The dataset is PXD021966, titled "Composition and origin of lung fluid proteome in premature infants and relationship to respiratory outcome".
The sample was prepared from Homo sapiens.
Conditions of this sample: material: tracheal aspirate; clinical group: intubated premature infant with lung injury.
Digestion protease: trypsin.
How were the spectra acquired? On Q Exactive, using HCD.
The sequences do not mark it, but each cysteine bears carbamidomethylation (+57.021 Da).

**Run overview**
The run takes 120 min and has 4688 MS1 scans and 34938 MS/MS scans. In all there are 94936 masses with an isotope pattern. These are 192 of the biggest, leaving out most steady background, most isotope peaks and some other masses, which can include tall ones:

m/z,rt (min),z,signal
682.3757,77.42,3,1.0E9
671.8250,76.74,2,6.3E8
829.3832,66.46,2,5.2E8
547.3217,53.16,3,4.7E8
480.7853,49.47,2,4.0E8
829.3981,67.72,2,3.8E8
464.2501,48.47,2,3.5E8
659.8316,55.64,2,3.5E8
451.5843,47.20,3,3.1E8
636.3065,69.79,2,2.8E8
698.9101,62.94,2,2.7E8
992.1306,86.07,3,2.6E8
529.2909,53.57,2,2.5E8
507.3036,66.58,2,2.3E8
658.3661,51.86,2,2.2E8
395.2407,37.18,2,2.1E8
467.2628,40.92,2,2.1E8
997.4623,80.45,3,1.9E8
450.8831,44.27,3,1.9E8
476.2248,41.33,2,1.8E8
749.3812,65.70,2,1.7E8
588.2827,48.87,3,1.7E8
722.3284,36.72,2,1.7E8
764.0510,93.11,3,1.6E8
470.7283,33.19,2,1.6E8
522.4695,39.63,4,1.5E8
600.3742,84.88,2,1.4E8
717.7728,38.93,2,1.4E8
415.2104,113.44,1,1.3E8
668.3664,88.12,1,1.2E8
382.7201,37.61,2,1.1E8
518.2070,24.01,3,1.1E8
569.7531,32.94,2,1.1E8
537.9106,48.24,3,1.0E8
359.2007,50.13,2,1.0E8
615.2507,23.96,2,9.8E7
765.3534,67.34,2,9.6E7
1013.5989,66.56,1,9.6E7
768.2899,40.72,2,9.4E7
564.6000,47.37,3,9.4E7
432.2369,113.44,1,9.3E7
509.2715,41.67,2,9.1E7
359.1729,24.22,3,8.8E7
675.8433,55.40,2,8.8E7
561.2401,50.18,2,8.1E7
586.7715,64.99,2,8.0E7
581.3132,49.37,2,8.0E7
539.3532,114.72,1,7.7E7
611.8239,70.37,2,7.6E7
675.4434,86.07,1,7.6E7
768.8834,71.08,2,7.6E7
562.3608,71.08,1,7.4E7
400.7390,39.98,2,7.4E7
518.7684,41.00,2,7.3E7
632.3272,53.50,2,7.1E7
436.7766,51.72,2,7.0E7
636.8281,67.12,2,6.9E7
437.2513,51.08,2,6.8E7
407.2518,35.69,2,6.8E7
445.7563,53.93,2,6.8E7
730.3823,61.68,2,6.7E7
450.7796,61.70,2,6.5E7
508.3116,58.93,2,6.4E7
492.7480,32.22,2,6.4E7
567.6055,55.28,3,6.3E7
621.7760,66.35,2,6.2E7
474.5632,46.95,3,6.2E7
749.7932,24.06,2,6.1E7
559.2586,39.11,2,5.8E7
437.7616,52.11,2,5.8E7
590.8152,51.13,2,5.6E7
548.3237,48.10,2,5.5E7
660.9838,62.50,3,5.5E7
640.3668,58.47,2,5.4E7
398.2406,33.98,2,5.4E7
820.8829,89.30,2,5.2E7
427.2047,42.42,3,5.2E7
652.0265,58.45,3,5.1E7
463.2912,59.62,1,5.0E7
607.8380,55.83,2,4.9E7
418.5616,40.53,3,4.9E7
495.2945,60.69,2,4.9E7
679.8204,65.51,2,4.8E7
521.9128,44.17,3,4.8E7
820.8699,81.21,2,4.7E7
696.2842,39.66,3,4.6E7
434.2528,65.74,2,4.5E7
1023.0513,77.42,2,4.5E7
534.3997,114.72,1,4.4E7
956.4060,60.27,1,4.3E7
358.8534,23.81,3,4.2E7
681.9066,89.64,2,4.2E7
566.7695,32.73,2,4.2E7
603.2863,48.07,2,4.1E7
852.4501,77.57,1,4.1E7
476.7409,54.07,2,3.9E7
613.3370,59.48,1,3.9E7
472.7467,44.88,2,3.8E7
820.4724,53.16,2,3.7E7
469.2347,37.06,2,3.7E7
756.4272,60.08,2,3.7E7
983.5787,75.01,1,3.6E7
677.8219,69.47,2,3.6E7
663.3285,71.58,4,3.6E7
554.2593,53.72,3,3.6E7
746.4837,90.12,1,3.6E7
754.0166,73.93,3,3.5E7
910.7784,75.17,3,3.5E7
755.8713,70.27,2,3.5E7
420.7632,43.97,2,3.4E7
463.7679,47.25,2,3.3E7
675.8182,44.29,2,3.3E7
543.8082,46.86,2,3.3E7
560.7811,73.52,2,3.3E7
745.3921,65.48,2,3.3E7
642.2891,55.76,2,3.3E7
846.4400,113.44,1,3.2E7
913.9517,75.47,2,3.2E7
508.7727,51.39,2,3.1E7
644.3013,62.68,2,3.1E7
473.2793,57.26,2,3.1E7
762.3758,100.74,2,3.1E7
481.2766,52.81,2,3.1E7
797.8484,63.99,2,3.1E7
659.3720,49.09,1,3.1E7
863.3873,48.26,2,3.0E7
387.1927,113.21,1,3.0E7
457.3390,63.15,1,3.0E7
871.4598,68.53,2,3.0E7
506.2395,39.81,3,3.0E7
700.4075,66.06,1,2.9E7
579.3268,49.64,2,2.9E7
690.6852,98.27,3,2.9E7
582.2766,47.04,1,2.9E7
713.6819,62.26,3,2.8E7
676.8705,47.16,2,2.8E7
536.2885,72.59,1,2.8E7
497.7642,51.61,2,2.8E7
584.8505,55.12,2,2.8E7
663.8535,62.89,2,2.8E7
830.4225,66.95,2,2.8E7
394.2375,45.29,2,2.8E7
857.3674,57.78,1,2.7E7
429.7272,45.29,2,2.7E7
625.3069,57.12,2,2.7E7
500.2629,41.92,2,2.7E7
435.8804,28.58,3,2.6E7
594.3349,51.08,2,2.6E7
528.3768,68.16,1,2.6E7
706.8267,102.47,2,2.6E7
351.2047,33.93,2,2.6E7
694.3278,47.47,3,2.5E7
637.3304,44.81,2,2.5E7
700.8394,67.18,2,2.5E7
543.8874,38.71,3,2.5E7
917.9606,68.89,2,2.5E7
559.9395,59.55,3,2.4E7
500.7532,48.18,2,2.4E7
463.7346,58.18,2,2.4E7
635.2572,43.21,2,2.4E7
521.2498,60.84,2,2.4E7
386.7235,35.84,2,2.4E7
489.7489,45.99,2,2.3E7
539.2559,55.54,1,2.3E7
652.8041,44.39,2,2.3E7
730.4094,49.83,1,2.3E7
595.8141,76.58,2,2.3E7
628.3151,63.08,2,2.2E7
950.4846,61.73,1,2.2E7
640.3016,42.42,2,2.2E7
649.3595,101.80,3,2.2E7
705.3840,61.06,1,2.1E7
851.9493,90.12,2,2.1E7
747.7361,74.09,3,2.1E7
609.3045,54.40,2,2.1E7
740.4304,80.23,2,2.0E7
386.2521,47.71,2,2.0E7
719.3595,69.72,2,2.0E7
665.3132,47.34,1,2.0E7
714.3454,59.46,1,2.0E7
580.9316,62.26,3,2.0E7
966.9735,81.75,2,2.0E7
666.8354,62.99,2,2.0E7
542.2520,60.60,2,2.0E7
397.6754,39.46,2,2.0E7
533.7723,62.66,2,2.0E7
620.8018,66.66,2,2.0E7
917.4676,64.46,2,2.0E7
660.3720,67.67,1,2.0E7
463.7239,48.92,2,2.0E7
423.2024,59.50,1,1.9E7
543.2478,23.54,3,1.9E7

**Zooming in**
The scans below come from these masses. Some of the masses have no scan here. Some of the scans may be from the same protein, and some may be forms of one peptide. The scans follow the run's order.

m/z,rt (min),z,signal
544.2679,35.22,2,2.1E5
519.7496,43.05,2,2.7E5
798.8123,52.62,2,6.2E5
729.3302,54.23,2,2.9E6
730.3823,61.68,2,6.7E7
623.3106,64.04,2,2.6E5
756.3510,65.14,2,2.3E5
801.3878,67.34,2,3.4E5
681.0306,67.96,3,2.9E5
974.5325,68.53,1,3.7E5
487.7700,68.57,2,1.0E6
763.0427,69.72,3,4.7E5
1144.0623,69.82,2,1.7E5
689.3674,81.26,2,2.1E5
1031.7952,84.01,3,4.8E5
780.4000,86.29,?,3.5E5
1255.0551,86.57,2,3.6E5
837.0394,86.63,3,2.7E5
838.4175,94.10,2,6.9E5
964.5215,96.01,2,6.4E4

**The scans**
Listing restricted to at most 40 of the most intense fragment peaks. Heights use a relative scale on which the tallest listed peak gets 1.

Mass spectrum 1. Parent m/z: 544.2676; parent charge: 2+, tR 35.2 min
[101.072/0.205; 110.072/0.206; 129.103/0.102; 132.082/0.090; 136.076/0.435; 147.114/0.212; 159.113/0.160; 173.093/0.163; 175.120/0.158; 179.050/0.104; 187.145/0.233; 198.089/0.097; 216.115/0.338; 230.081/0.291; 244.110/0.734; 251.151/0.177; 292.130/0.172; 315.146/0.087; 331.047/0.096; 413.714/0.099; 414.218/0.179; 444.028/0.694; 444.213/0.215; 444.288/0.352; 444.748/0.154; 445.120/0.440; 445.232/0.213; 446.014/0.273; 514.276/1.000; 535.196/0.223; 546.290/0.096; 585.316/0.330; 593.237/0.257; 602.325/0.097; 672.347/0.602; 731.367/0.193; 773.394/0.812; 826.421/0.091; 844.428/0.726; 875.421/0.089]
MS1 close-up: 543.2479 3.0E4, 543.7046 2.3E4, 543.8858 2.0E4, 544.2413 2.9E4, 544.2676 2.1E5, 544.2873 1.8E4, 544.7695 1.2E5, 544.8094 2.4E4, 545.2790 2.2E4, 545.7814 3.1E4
Leading candidate: GWATSAPGNAR (prob. 99%)
Marked peaks:
175.120: y1
514.276: y5
585.316: y6
672.347: y7
773.394: y8
844.428: y9
244.110: b2
315.146: b3
826.421: y9-H2O
413.714: y9-H2O++
216.115: a2
173.093: internal AT

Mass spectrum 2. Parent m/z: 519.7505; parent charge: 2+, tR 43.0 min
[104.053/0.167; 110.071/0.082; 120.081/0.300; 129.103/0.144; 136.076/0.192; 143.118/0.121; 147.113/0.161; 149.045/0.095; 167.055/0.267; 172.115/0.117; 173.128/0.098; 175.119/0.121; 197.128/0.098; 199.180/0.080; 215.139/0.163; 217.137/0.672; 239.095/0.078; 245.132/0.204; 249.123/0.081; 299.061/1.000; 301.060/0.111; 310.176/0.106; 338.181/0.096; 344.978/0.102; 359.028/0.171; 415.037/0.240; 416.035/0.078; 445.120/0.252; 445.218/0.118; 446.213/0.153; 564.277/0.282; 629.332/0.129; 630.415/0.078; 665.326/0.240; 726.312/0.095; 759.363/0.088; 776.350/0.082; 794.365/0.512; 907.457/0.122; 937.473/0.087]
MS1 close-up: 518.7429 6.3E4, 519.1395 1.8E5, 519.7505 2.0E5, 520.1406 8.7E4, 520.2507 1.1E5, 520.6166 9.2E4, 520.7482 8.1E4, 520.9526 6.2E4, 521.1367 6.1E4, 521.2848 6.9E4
Leading candidate: MLETPEYR (prob. 99%)
Marked peaks:
175.119: y1
338.181: y2
564.277: y4
665.326: y5
794.365: y6
907.457: y7
245.132: b2
776.350: y6-H2O
445.218: y7-H2O++
217.137: a2
104.053: M immonium
136.076: Y immonium

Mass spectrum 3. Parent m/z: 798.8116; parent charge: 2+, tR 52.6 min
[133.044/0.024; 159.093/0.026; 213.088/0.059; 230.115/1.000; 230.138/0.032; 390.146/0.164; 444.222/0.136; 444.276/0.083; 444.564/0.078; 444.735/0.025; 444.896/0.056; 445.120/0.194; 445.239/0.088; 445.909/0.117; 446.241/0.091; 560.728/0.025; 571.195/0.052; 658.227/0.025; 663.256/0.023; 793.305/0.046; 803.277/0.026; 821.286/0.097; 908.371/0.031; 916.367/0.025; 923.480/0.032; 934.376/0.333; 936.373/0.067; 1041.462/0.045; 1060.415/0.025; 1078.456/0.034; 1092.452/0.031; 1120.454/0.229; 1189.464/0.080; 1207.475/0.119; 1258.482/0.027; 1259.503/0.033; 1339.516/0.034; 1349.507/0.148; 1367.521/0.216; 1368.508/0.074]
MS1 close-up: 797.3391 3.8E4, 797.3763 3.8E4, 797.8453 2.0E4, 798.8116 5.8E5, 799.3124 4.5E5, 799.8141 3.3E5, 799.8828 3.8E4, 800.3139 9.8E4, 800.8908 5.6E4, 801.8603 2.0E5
Leading candidate: CSGHESYLWSCPN (prob. 99%)
Marked peaks:
230.115: y2
390.146: y3
663.256: y5
571.195: b5
658.227: b6
821.286: b7
934.376: b8
1120.454: b9
560.728: b9++
1207.475: b10
1367.521: b11
213.088: y2-NH3
803.277: b7-H2O
916.367: b8-H2O
1189.464: b10-H2O
1349.507: b11-H2O
133.044: a1
1339.516: a11
159.093: W immonium

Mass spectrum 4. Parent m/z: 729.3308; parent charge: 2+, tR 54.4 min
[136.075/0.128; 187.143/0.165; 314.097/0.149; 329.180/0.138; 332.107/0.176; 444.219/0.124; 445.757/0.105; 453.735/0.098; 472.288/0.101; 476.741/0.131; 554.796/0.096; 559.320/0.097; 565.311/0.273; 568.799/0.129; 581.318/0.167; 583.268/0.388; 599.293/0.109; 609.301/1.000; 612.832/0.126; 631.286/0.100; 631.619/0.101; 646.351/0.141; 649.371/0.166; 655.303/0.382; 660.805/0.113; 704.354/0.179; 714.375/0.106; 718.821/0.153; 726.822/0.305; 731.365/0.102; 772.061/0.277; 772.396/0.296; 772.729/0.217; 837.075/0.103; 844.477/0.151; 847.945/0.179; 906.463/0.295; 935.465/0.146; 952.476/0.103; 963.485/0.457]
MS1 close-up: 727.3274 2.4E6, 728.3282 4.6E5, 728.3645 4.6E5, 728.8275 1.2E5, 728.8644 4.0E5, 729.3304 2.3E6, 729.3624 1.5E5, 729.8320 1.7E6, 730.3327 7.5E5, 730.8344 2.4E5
Leading candidate: DDTYGPYSSPSLR (prob. 99%)
Marked peaks:
472.288: y4
559.320: y5
646.351: y6
906.463: y8
453.735: y8++
963.485: y9
332.107: b3
314.097: b3-H2O
136.075: Y immonium

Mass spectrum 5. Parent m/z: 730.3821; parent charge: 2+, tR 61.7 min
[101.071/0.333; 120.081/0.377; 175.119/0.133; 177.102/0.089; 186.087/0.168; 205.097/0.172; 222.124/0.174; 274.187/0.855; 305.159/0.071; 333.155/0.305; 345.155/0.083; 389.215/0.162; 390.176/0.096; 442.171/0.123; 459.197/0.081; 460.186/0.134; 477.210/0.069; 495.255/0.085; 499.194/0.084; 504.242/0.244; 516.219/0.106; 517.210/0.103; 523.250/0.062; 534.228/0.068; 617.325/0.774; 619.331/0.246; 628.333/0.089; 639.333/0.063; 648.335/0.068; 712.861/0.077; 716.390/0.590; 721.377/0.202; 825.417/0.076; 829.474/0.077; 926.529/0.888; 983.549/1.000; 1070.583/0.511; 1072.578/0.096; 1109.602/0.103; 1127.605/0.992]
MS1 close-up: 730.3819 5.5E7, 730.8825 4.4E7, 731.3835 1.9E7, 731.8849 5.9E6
Leading candidate: FGQGSGPIVLDDVR (prob. 99%)
Marked peaks:
175.119: y1
274.187: y2
389.215: y3
504.242: y4
617.325: y5
716.390: y6
829.474: y7
926.529: y8
983.549: y9
1070.583: y10
1127.605: y11
628.333: y12++
205.097: b2
333.155: b3
390.176: b4
477.210: b5
534.228: b6
1109.602: y11-H2O
619.331: y12-H2O++
648.335: y13-NH3++
459.197: b5-H2O
460.186: b5-NH3
516.219: b6-H2O
517.210: b6-NH3
825.417: b9-H2O
177.102: a2
305.159: a3
721.377: prec-H2O++
186.087: internal GQ
101.071: Q immonium
120.081: F immonium

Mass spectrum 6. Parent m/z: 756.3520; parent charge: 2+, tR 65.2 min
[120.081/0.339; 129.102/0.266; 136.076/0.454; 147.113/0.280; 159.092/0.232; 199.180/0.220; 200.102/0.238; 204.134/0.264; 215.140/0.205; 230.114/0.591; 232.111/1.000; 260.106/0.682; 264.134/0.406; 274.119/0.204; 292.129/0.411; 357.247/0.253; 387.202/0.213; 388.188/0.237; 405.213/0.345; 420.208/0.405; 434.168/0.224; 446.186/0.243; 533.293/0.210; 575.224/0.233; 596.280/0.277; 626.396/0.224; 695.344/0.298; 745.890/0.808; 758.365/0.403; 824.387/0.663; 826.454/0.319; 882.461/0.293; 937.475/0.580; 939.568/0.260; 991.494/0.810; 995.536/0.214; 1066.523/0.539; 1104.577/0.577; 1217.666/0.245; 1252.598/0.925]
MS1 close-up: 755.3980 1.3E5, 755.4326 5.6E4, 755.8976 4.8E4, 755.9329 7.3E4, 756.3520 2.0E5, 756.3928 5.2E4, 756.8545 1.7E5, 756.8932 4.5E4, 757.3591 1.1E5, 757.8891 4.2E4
Leading candidate: CVWEIEVNSGYR (prob. 99%)
Marked peaks:
596.280: y5
695.344: y6
824.387: y7
937.475: y8
1066.523: y9
1252.598: y10
260.106: b2
446.186: b3
575.224: b4
232.111: a2
136.076: Y immonium
159.092: W immonium

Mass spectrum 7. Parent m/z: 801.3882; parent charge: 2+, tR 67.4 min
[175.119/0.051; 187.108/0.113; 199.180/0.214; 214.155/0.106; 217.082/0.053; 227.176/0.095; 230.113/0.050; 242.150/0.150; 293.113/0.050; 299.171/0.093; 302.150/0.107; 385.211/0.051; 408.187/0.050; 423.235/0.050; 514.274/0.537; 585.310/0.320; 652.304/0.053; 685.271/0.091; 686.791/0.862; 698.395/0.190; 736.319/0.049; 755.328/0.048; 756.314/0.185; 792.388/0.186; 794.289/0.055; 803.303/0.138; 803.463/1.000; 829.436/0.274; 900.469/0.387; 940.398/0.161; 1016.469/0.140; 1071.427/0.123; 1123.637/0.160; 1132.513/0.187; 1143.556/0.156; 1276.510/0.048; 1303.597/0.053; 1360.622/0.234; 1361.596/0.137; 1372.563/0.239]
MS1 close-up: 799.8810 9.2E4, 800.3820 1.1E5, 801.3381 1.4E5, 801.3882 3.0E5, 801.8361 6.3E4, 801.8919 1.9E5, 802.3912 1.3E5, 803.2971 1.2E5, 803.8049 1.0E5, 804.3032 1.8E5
Leading candidate: QLGCGWAMLAPGNAR (prob. 99%)
Marked peaks:
175.119: y1
514.274: y5
585.310: y6
698.395: y7
829.436: y8
900.469: y9
1303.597: y12
652.304: y12++
1360.622: y13
242.150: b2
299.171: b3
685.271: b6-NH3
755.328: b7-H2O
756.314: b7-NH3
214.155: a2
792.388: prec-H2O++

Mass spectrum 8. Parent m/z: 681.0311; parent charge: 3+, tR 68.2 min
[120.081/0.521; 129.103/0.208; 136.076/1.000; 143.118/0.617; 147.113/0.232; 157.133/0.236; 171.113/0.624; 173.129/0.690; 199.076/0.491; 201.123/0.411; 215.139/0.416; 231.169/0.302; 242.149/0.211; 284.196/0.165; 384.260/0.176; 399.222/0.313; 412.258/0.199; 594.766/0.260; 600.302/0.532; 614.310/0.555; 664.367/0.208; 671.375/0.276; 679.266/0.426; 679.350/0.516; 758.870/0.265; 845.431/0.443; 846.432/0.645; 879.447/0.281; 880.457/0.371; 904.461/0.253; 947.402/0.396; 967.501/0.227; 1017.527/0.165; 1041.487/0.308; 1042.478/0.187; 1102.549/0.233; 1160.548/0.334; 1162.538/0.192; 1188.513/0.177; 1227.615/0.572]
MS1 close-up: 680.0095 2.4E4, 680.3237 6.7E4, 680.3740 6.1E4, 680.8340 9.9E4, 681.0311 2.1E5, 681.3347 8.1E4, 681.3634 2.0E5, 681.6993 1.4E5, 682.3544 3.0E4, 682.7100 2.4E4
Leading candidate: GLLGALTSTPYSPTQHLER (prob. 90%)
Marked peaks:
880.457: y7
967.501: y8
1227.615: y10
614.310: y10++
758.870: y13++
879.447: y16++
171.113: b2
284.196: b3
412.258: b5
143.118: a2
384.260: a5
242.149: internal LGA
136.076: Y immonium

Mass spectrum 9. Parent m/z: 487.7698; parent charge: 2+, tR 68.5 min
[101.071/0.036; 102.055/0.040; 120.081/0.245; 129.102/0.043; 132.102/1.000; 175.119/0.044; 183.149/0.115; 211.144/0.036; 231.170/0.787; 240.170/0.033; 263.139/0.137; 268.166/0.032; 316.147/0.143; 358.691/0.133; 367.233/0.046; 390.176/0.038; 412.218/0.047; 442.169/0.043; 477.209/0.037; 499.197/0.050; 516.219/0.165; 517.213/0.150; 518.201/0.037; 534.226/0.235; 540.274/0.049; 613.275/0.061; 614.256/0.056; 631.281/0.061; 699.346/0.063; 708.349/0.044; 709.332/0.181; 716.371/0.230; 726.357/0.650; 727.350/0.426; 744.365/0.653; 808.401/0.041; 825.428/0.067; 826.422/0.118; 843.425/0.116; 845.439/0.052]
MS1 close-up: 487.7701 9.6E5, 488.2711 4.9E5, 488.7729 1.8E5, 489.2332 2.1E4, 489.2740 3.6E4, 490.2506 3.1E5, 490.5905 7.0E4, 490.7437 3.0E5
Against scan 5, this peptide measures about 485.22 Da lighter. Shared peaks include that scan's b4, b5 and b6. Shifted by that mass: scan 5's y5 to 132.102 (y1 here), y6 to 231.170 (y2 here).
Leading candidate: FGQGSGPIVL (prob. 99%)
Marked peaks:
132.102: y1
231.170: y2
390.176: b4
477.209: b5
534.226: b6
631.281: b7
744.365: b8
843.425: b9
516.219: b6-H2O
517.213: b6-NH3
613.275: b7-H2O
614.256: b7-NH3
726.357: b8-H2O
727.350: b8-NH3
825.428: b9-H2O
826.422: b9-NH3
716.371: a8
183.149: internal PI-CO
211.144: internal PI
268.166: internal GPI
367.233: internal GPIV
101.071: Q immonium
120.081: F immonium

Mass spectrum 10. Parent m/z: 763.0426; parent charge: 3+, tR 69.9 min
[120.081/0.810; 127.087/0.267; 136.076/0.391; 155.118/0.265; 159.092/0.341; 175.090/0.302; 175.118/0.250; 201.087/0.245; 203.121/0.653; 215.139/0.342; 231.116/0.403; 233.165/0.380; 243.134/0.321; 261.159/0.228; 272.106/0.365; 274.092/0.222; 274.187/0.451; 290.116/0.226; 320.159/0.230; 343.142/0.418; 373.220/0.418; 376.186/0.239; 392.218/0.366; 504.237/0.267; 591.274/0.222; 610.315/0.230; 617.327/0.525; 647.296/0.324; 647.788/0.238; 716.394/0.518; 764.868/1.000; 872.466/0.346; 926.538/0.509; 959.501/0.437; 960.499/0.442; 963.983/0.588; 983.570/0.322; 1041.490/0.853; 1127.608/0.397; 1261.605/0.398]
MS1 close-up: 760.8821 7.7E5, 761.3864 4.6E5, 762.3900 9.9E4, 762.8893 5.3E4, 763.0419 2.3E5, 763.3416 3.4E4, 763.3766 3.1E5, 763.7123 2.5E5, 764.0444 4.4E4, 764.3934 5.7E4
Against scan 5, the neutral mass is about 827.36 Da heavier. The peaks in common include scan 5's y1, y2, y4, y5, y6, y8 and y11.
Leading candidate: AMSAPGNAQFGQGSGPIVLDDVR (prob. 90%)
Marked peaks:
175.118: y1
274.187: y2
504.237: y4
617.327: y5
716.394: y6
926.538: y8
1127.608: y11
963.983: y19++
290.116: b3
272.106: b3-H2O
343.142: b4-H2O
175.090: a2
120.081: F immonium

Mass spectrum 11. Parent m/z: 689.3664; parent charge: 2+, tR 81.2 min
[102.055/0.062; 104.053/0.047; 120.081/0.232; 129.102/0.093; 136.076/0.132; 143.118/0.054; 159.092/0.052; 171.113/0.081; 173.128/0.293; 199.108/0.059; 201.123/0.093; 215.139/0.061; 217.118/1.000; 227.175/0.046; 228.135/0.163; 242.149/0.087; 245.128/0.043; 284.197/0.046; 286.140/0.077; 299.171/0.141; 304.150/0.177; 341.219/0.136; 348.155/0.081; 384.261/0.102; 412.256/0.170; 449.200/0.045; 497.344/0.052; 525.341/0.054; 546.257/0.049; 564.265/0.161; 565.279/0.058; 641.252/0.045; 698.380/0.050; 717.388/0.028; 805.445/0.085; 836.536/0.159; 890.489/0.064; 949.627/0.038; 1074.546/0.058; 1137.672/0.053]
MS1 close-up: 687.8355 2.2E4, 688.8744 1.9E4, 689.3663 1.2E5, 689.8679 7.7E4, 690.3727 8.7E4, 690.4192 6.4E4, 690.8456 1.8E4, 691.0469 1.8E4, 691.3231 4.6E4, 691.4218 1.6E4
Compared with scan 8, this peptide measures about 663.35 Da lighter. Shared peaks include that scan's b2, b3 and b5. Moved by the same mass: that scan's y8 to 304.150 (y3 here), y10 to 564.265 (y5 here).
Leading candidate: GLLGALTSTPYSPT (prob. 99%)
Marked peaks:
217.118: y2
304.150: y3
564.265: y5
171.113: b2
284.197: b3
341.219: b4
412.256: b5
525.341: b6
102.055: y1-H2O
199.108: y2-H2O
286.140: y3-H2O
449.200: y4-H2O
546.257: y5-H2O
143.118: a2
384.261: a5
497.344: a6
215.139: internal LT
227.175: internal LL
242.149: internal LGA
348.155: internal PYS
136.076: Y immonium

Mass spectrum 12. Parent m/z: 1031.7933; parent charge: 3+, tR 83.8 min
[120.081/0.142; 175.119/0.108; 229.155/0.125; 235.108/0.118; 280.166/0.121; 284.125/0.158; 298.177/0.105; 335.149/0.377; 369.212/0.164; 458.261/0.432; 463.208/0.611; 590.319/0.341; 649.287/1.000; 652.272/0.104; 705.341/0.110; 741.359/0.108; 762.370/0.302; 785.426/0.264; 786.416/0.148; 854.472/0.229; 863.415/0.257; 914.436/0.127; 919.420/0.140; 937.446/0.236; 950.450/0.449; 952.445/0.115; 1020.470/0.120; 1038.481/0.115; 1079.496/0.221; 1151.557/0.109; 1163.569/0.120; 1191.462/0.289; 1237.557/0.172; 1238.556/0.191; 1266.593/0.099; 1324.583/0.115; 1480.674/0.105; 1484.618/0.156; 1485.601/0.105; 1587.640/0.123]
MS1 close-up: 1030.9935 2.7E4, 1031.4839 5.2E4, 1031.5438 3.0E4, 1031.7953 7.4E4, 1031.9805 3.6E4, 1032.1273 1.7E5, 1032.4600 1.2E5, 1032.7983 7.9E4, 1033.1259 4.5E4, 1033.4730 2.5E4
Leading candidate: AYFGSGSGPITLDDVECSGTESTLWQCR (prob. 99%)
Marked peaks:
175.119: y1
335.149: y2
463.208: y3
649.287: y4
762.370: y5
863.415: y6
950.450: y7
1079.496: y8
1237.557: y10
1324.583: y11
1484.618: y12
235.108: b2
937.446: b10
1038.481: b11
1151.557: b12
1266.593: b13
1480.674: b15
652.272: b7-H2O
919.420: b10-H2O
1020.470: b11-H2O
369.212: internal GPIT
120.081: F immonium
1238.556: y10 13C

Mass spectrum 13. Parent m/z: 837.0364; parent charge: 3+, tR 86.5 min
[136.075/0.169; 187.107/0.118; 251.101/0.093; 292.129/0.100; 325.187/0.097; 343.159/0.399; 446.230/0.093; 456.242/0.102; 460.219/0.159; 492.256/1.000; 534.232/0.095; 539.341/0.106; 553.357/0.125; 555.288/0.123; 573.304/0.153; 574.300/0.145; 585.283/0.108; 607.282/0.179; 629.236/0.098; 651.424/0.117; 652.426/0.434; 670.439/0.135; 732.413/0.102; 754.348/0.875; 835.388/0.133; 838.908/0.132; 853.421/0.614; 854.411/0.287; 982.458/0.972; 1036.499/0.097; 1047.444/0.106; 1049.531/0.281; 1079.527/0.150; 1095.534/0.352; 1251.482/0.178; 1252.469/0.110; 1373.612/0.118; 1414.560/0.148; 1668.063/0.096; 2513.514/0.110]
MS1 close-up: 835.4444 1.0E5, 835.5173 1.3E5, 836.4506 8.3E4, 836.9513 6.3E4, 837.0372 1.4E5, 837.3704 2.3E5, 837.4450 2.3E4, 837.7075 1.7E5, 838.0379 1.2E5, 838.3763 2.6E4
Leading candidate: DVQLEGGCNYDYIEVFDGPYR (prob. 99%)
Marked peaks:
492.256: y4
607.282: y5
754.348: y6
853.421: y7
982.458: y8
1095.534: y9
1373.612: y11
343.159: b3
456.242: b4
585.283: b5
1251.482: b11
1414.560: b12
835.388: y7-H2O
187.107: a2
136.075: Y immonium

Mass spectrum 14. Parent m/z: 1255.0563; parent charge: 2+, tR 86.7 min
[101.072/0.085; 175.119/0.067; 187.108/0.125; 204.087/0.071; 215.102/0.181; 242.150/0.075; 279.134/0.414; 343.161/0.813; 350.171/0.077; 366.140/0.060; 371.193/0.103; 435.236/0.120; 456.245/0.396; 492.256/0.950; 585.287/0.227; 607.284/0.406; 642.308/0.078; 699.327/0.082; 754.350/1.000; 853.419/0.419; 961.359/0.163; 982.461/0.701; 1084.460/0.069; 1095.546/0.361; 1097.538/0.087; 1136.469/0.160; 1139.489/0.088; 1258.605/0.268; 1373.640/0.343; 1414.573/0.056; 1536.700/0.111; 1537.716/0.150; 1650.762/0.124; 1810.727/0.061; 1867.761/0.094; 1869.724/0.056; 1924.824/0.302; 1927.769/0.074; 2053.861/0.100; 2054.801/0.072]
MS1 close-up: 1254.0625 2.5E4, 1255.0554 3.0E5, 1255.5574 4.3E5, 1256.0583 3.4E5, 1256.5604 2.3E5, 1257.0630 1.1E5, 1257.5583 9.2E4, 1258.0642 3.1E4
Same neutral mass as scan 13, in a different charge state and at about the same time. The peaks in common include that scan's b5, y4, y5, y6, y7, y8, y9 and y11.
Leading candidate: DVQLEGGCNYDYIEVFDGPYR (prob. 99%)
Marked peaks:
175.119: y1
435.236: y3
492.256: y4
607.284: y5
754.350: y6
853.419: y7
982.461: y8
1095.546: y9
1258.605: y10
1373.640: y11
1536.700: y12
1924.824: y16
2053.861: y17
215.102: b2
343.161: b3
456.245: b4
585.287: b5
642.308: b6
699.327: b7
1136.469: b10
1139.489: y19-NH3++
187.108: a2
242.150: internal QL
371.193: internal QLE
101.072: Q immonium
1537.716: y12 13C

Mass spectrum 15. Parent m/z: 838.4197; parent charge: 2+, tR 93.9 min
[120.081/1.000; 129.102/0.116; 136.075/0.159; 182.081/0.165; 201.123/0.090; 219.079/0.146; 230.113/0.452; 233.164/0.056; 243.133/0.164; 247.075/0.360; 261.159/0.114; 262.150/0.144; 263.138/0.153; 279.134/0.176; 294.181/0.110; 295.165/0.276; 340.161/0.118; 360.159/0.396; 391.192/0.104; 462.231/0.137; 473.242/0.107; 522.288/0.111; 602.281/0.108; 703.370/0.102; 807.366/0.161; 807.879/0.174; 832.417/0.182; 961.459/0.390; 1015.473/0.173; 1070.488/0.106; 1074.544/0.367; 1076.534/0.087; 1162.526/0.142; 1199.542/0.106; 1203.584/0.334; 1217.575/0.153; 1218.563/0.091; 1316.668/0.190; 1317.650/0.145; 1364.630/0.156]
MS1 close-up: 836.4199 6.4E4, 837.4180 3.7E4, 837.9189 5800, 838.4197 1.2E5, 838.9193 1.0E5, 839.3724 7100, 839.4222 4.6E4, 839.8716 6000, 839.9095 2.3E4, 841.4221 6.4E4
Leading candidate: DMLLELEEQLAESR (prob. 99%)
Marked peaks:
262.150: y2
391.192: y3
462.231: y4
703.370: y6
832.417: y7
961.459: y8
1074.544: y9
1203.584: y10
1316.668: y11
247.075: b2
360.159: b3
473.242: b4
602.281: b5
219.079: a2

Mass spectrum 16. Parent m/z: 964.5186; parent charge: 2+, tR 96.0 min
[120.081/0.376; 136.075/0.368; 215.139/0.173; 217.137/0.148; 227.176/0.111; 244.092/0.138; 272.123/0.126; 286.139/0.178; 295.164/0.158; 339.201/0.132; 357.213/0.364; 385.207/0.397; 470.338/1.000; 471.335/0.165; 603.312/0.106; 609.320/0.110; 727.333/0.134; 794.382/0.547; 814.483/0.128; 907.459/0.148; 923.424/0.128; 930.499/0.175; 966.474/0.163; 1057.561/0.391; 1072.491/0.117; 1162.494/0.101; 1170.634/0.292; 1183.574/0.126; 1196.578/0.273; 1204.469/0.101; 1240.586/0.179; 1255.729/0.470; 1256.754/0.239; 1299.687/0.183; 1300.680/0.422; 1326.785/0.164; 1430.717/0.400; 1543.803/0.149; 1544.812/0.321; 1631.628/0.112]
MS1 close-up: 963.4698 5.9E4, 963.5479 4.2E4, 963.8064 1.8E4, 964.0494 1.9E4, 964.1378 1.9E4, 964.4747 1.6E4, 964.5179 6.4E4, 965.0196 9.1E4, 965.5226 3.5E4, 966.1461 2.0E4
Leading candidate: LDGVLMELQDCALPLLK (prob. 99%)
Marked peaks:
470.338: y4
814.483: y7
1057.561: y9
1170.634: y10
1299.687: y11
1430.717: y12
1543.803: y13
286.139: b3
385.207: b4
357.213: a4
272.123: internal DGV

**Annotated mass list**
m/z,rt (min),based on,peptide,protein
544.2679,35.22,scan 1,GWATSAPGNAR,DMBT1
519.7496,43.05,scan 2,MLETPEYR,CYRIB (or a close relative)
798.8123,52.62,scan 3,CSGHESYLWSCPN,DMBT1
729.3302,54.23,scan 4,DDTYGPYSSPSLR,DMBT1
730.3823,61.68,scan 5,FGQGSGPIVLDDVR,DMBT1
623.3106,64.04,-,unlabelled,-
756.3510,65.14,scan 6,CVWEIEVNSGYR,DMBT1
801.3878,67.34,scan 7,QLGCGWAMLAPGNAR,DMBT1
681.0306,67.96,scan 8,GLLGALTSTPYSPTQHLER,CYRIB
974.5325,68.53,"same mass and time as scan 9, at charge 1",FGQGSGPIVL,DMBT1
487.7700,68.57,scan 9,FGQGSGPIVL,DMBT1
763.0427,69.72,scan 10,AMSAPGNAQFGQGSGPIVLDDVR,DMBT1
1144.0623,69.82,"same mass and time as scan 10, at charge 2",AMSAPGNAQFGQGSGPIVLDDVR,DMBT1
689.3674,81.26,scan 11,GLLGALTSTPYSPT,CYRIB
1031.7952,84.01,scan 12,AYFGSGSGPITLDDVECSGTESTLWQCR,DMBT1
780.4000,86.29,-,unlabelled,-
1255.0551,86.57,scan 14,DVQLEGGCNYDYIEVFDGPYR,DMBT1
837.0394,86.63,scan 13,DVQLEGGCNYDYIEVFDGPYR,DMBT1
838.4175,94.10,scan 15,DMLLELEEQLAESR,LRRFIP1
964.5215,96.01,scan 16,LDGVLMELQDCALPLLK,MDH1

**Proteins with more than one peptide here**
- Scans 1, 3, 4, 5, 6, 7, 9, 10, 12, 13 and 14: 10 peptides of Scavenger receptor cysteine-rich domain-containing protein DMBT1 (DMBT1, Q9UGM3). These scans cover residues 280-302, 407-417, 534-548, 671-683, 1792-1803, 1939-1966, 2052-2072 and 2326-2338 of its 2413 residues.
- Scans 2, 8 and 11: 3 peptides of CYFIP-related Rac1 interactor B (CYRIB, Q9NUQ9). These scans cover residues 106-124 and 234-241 of its 324 residues. 1 of the peptides could also come from a close relative.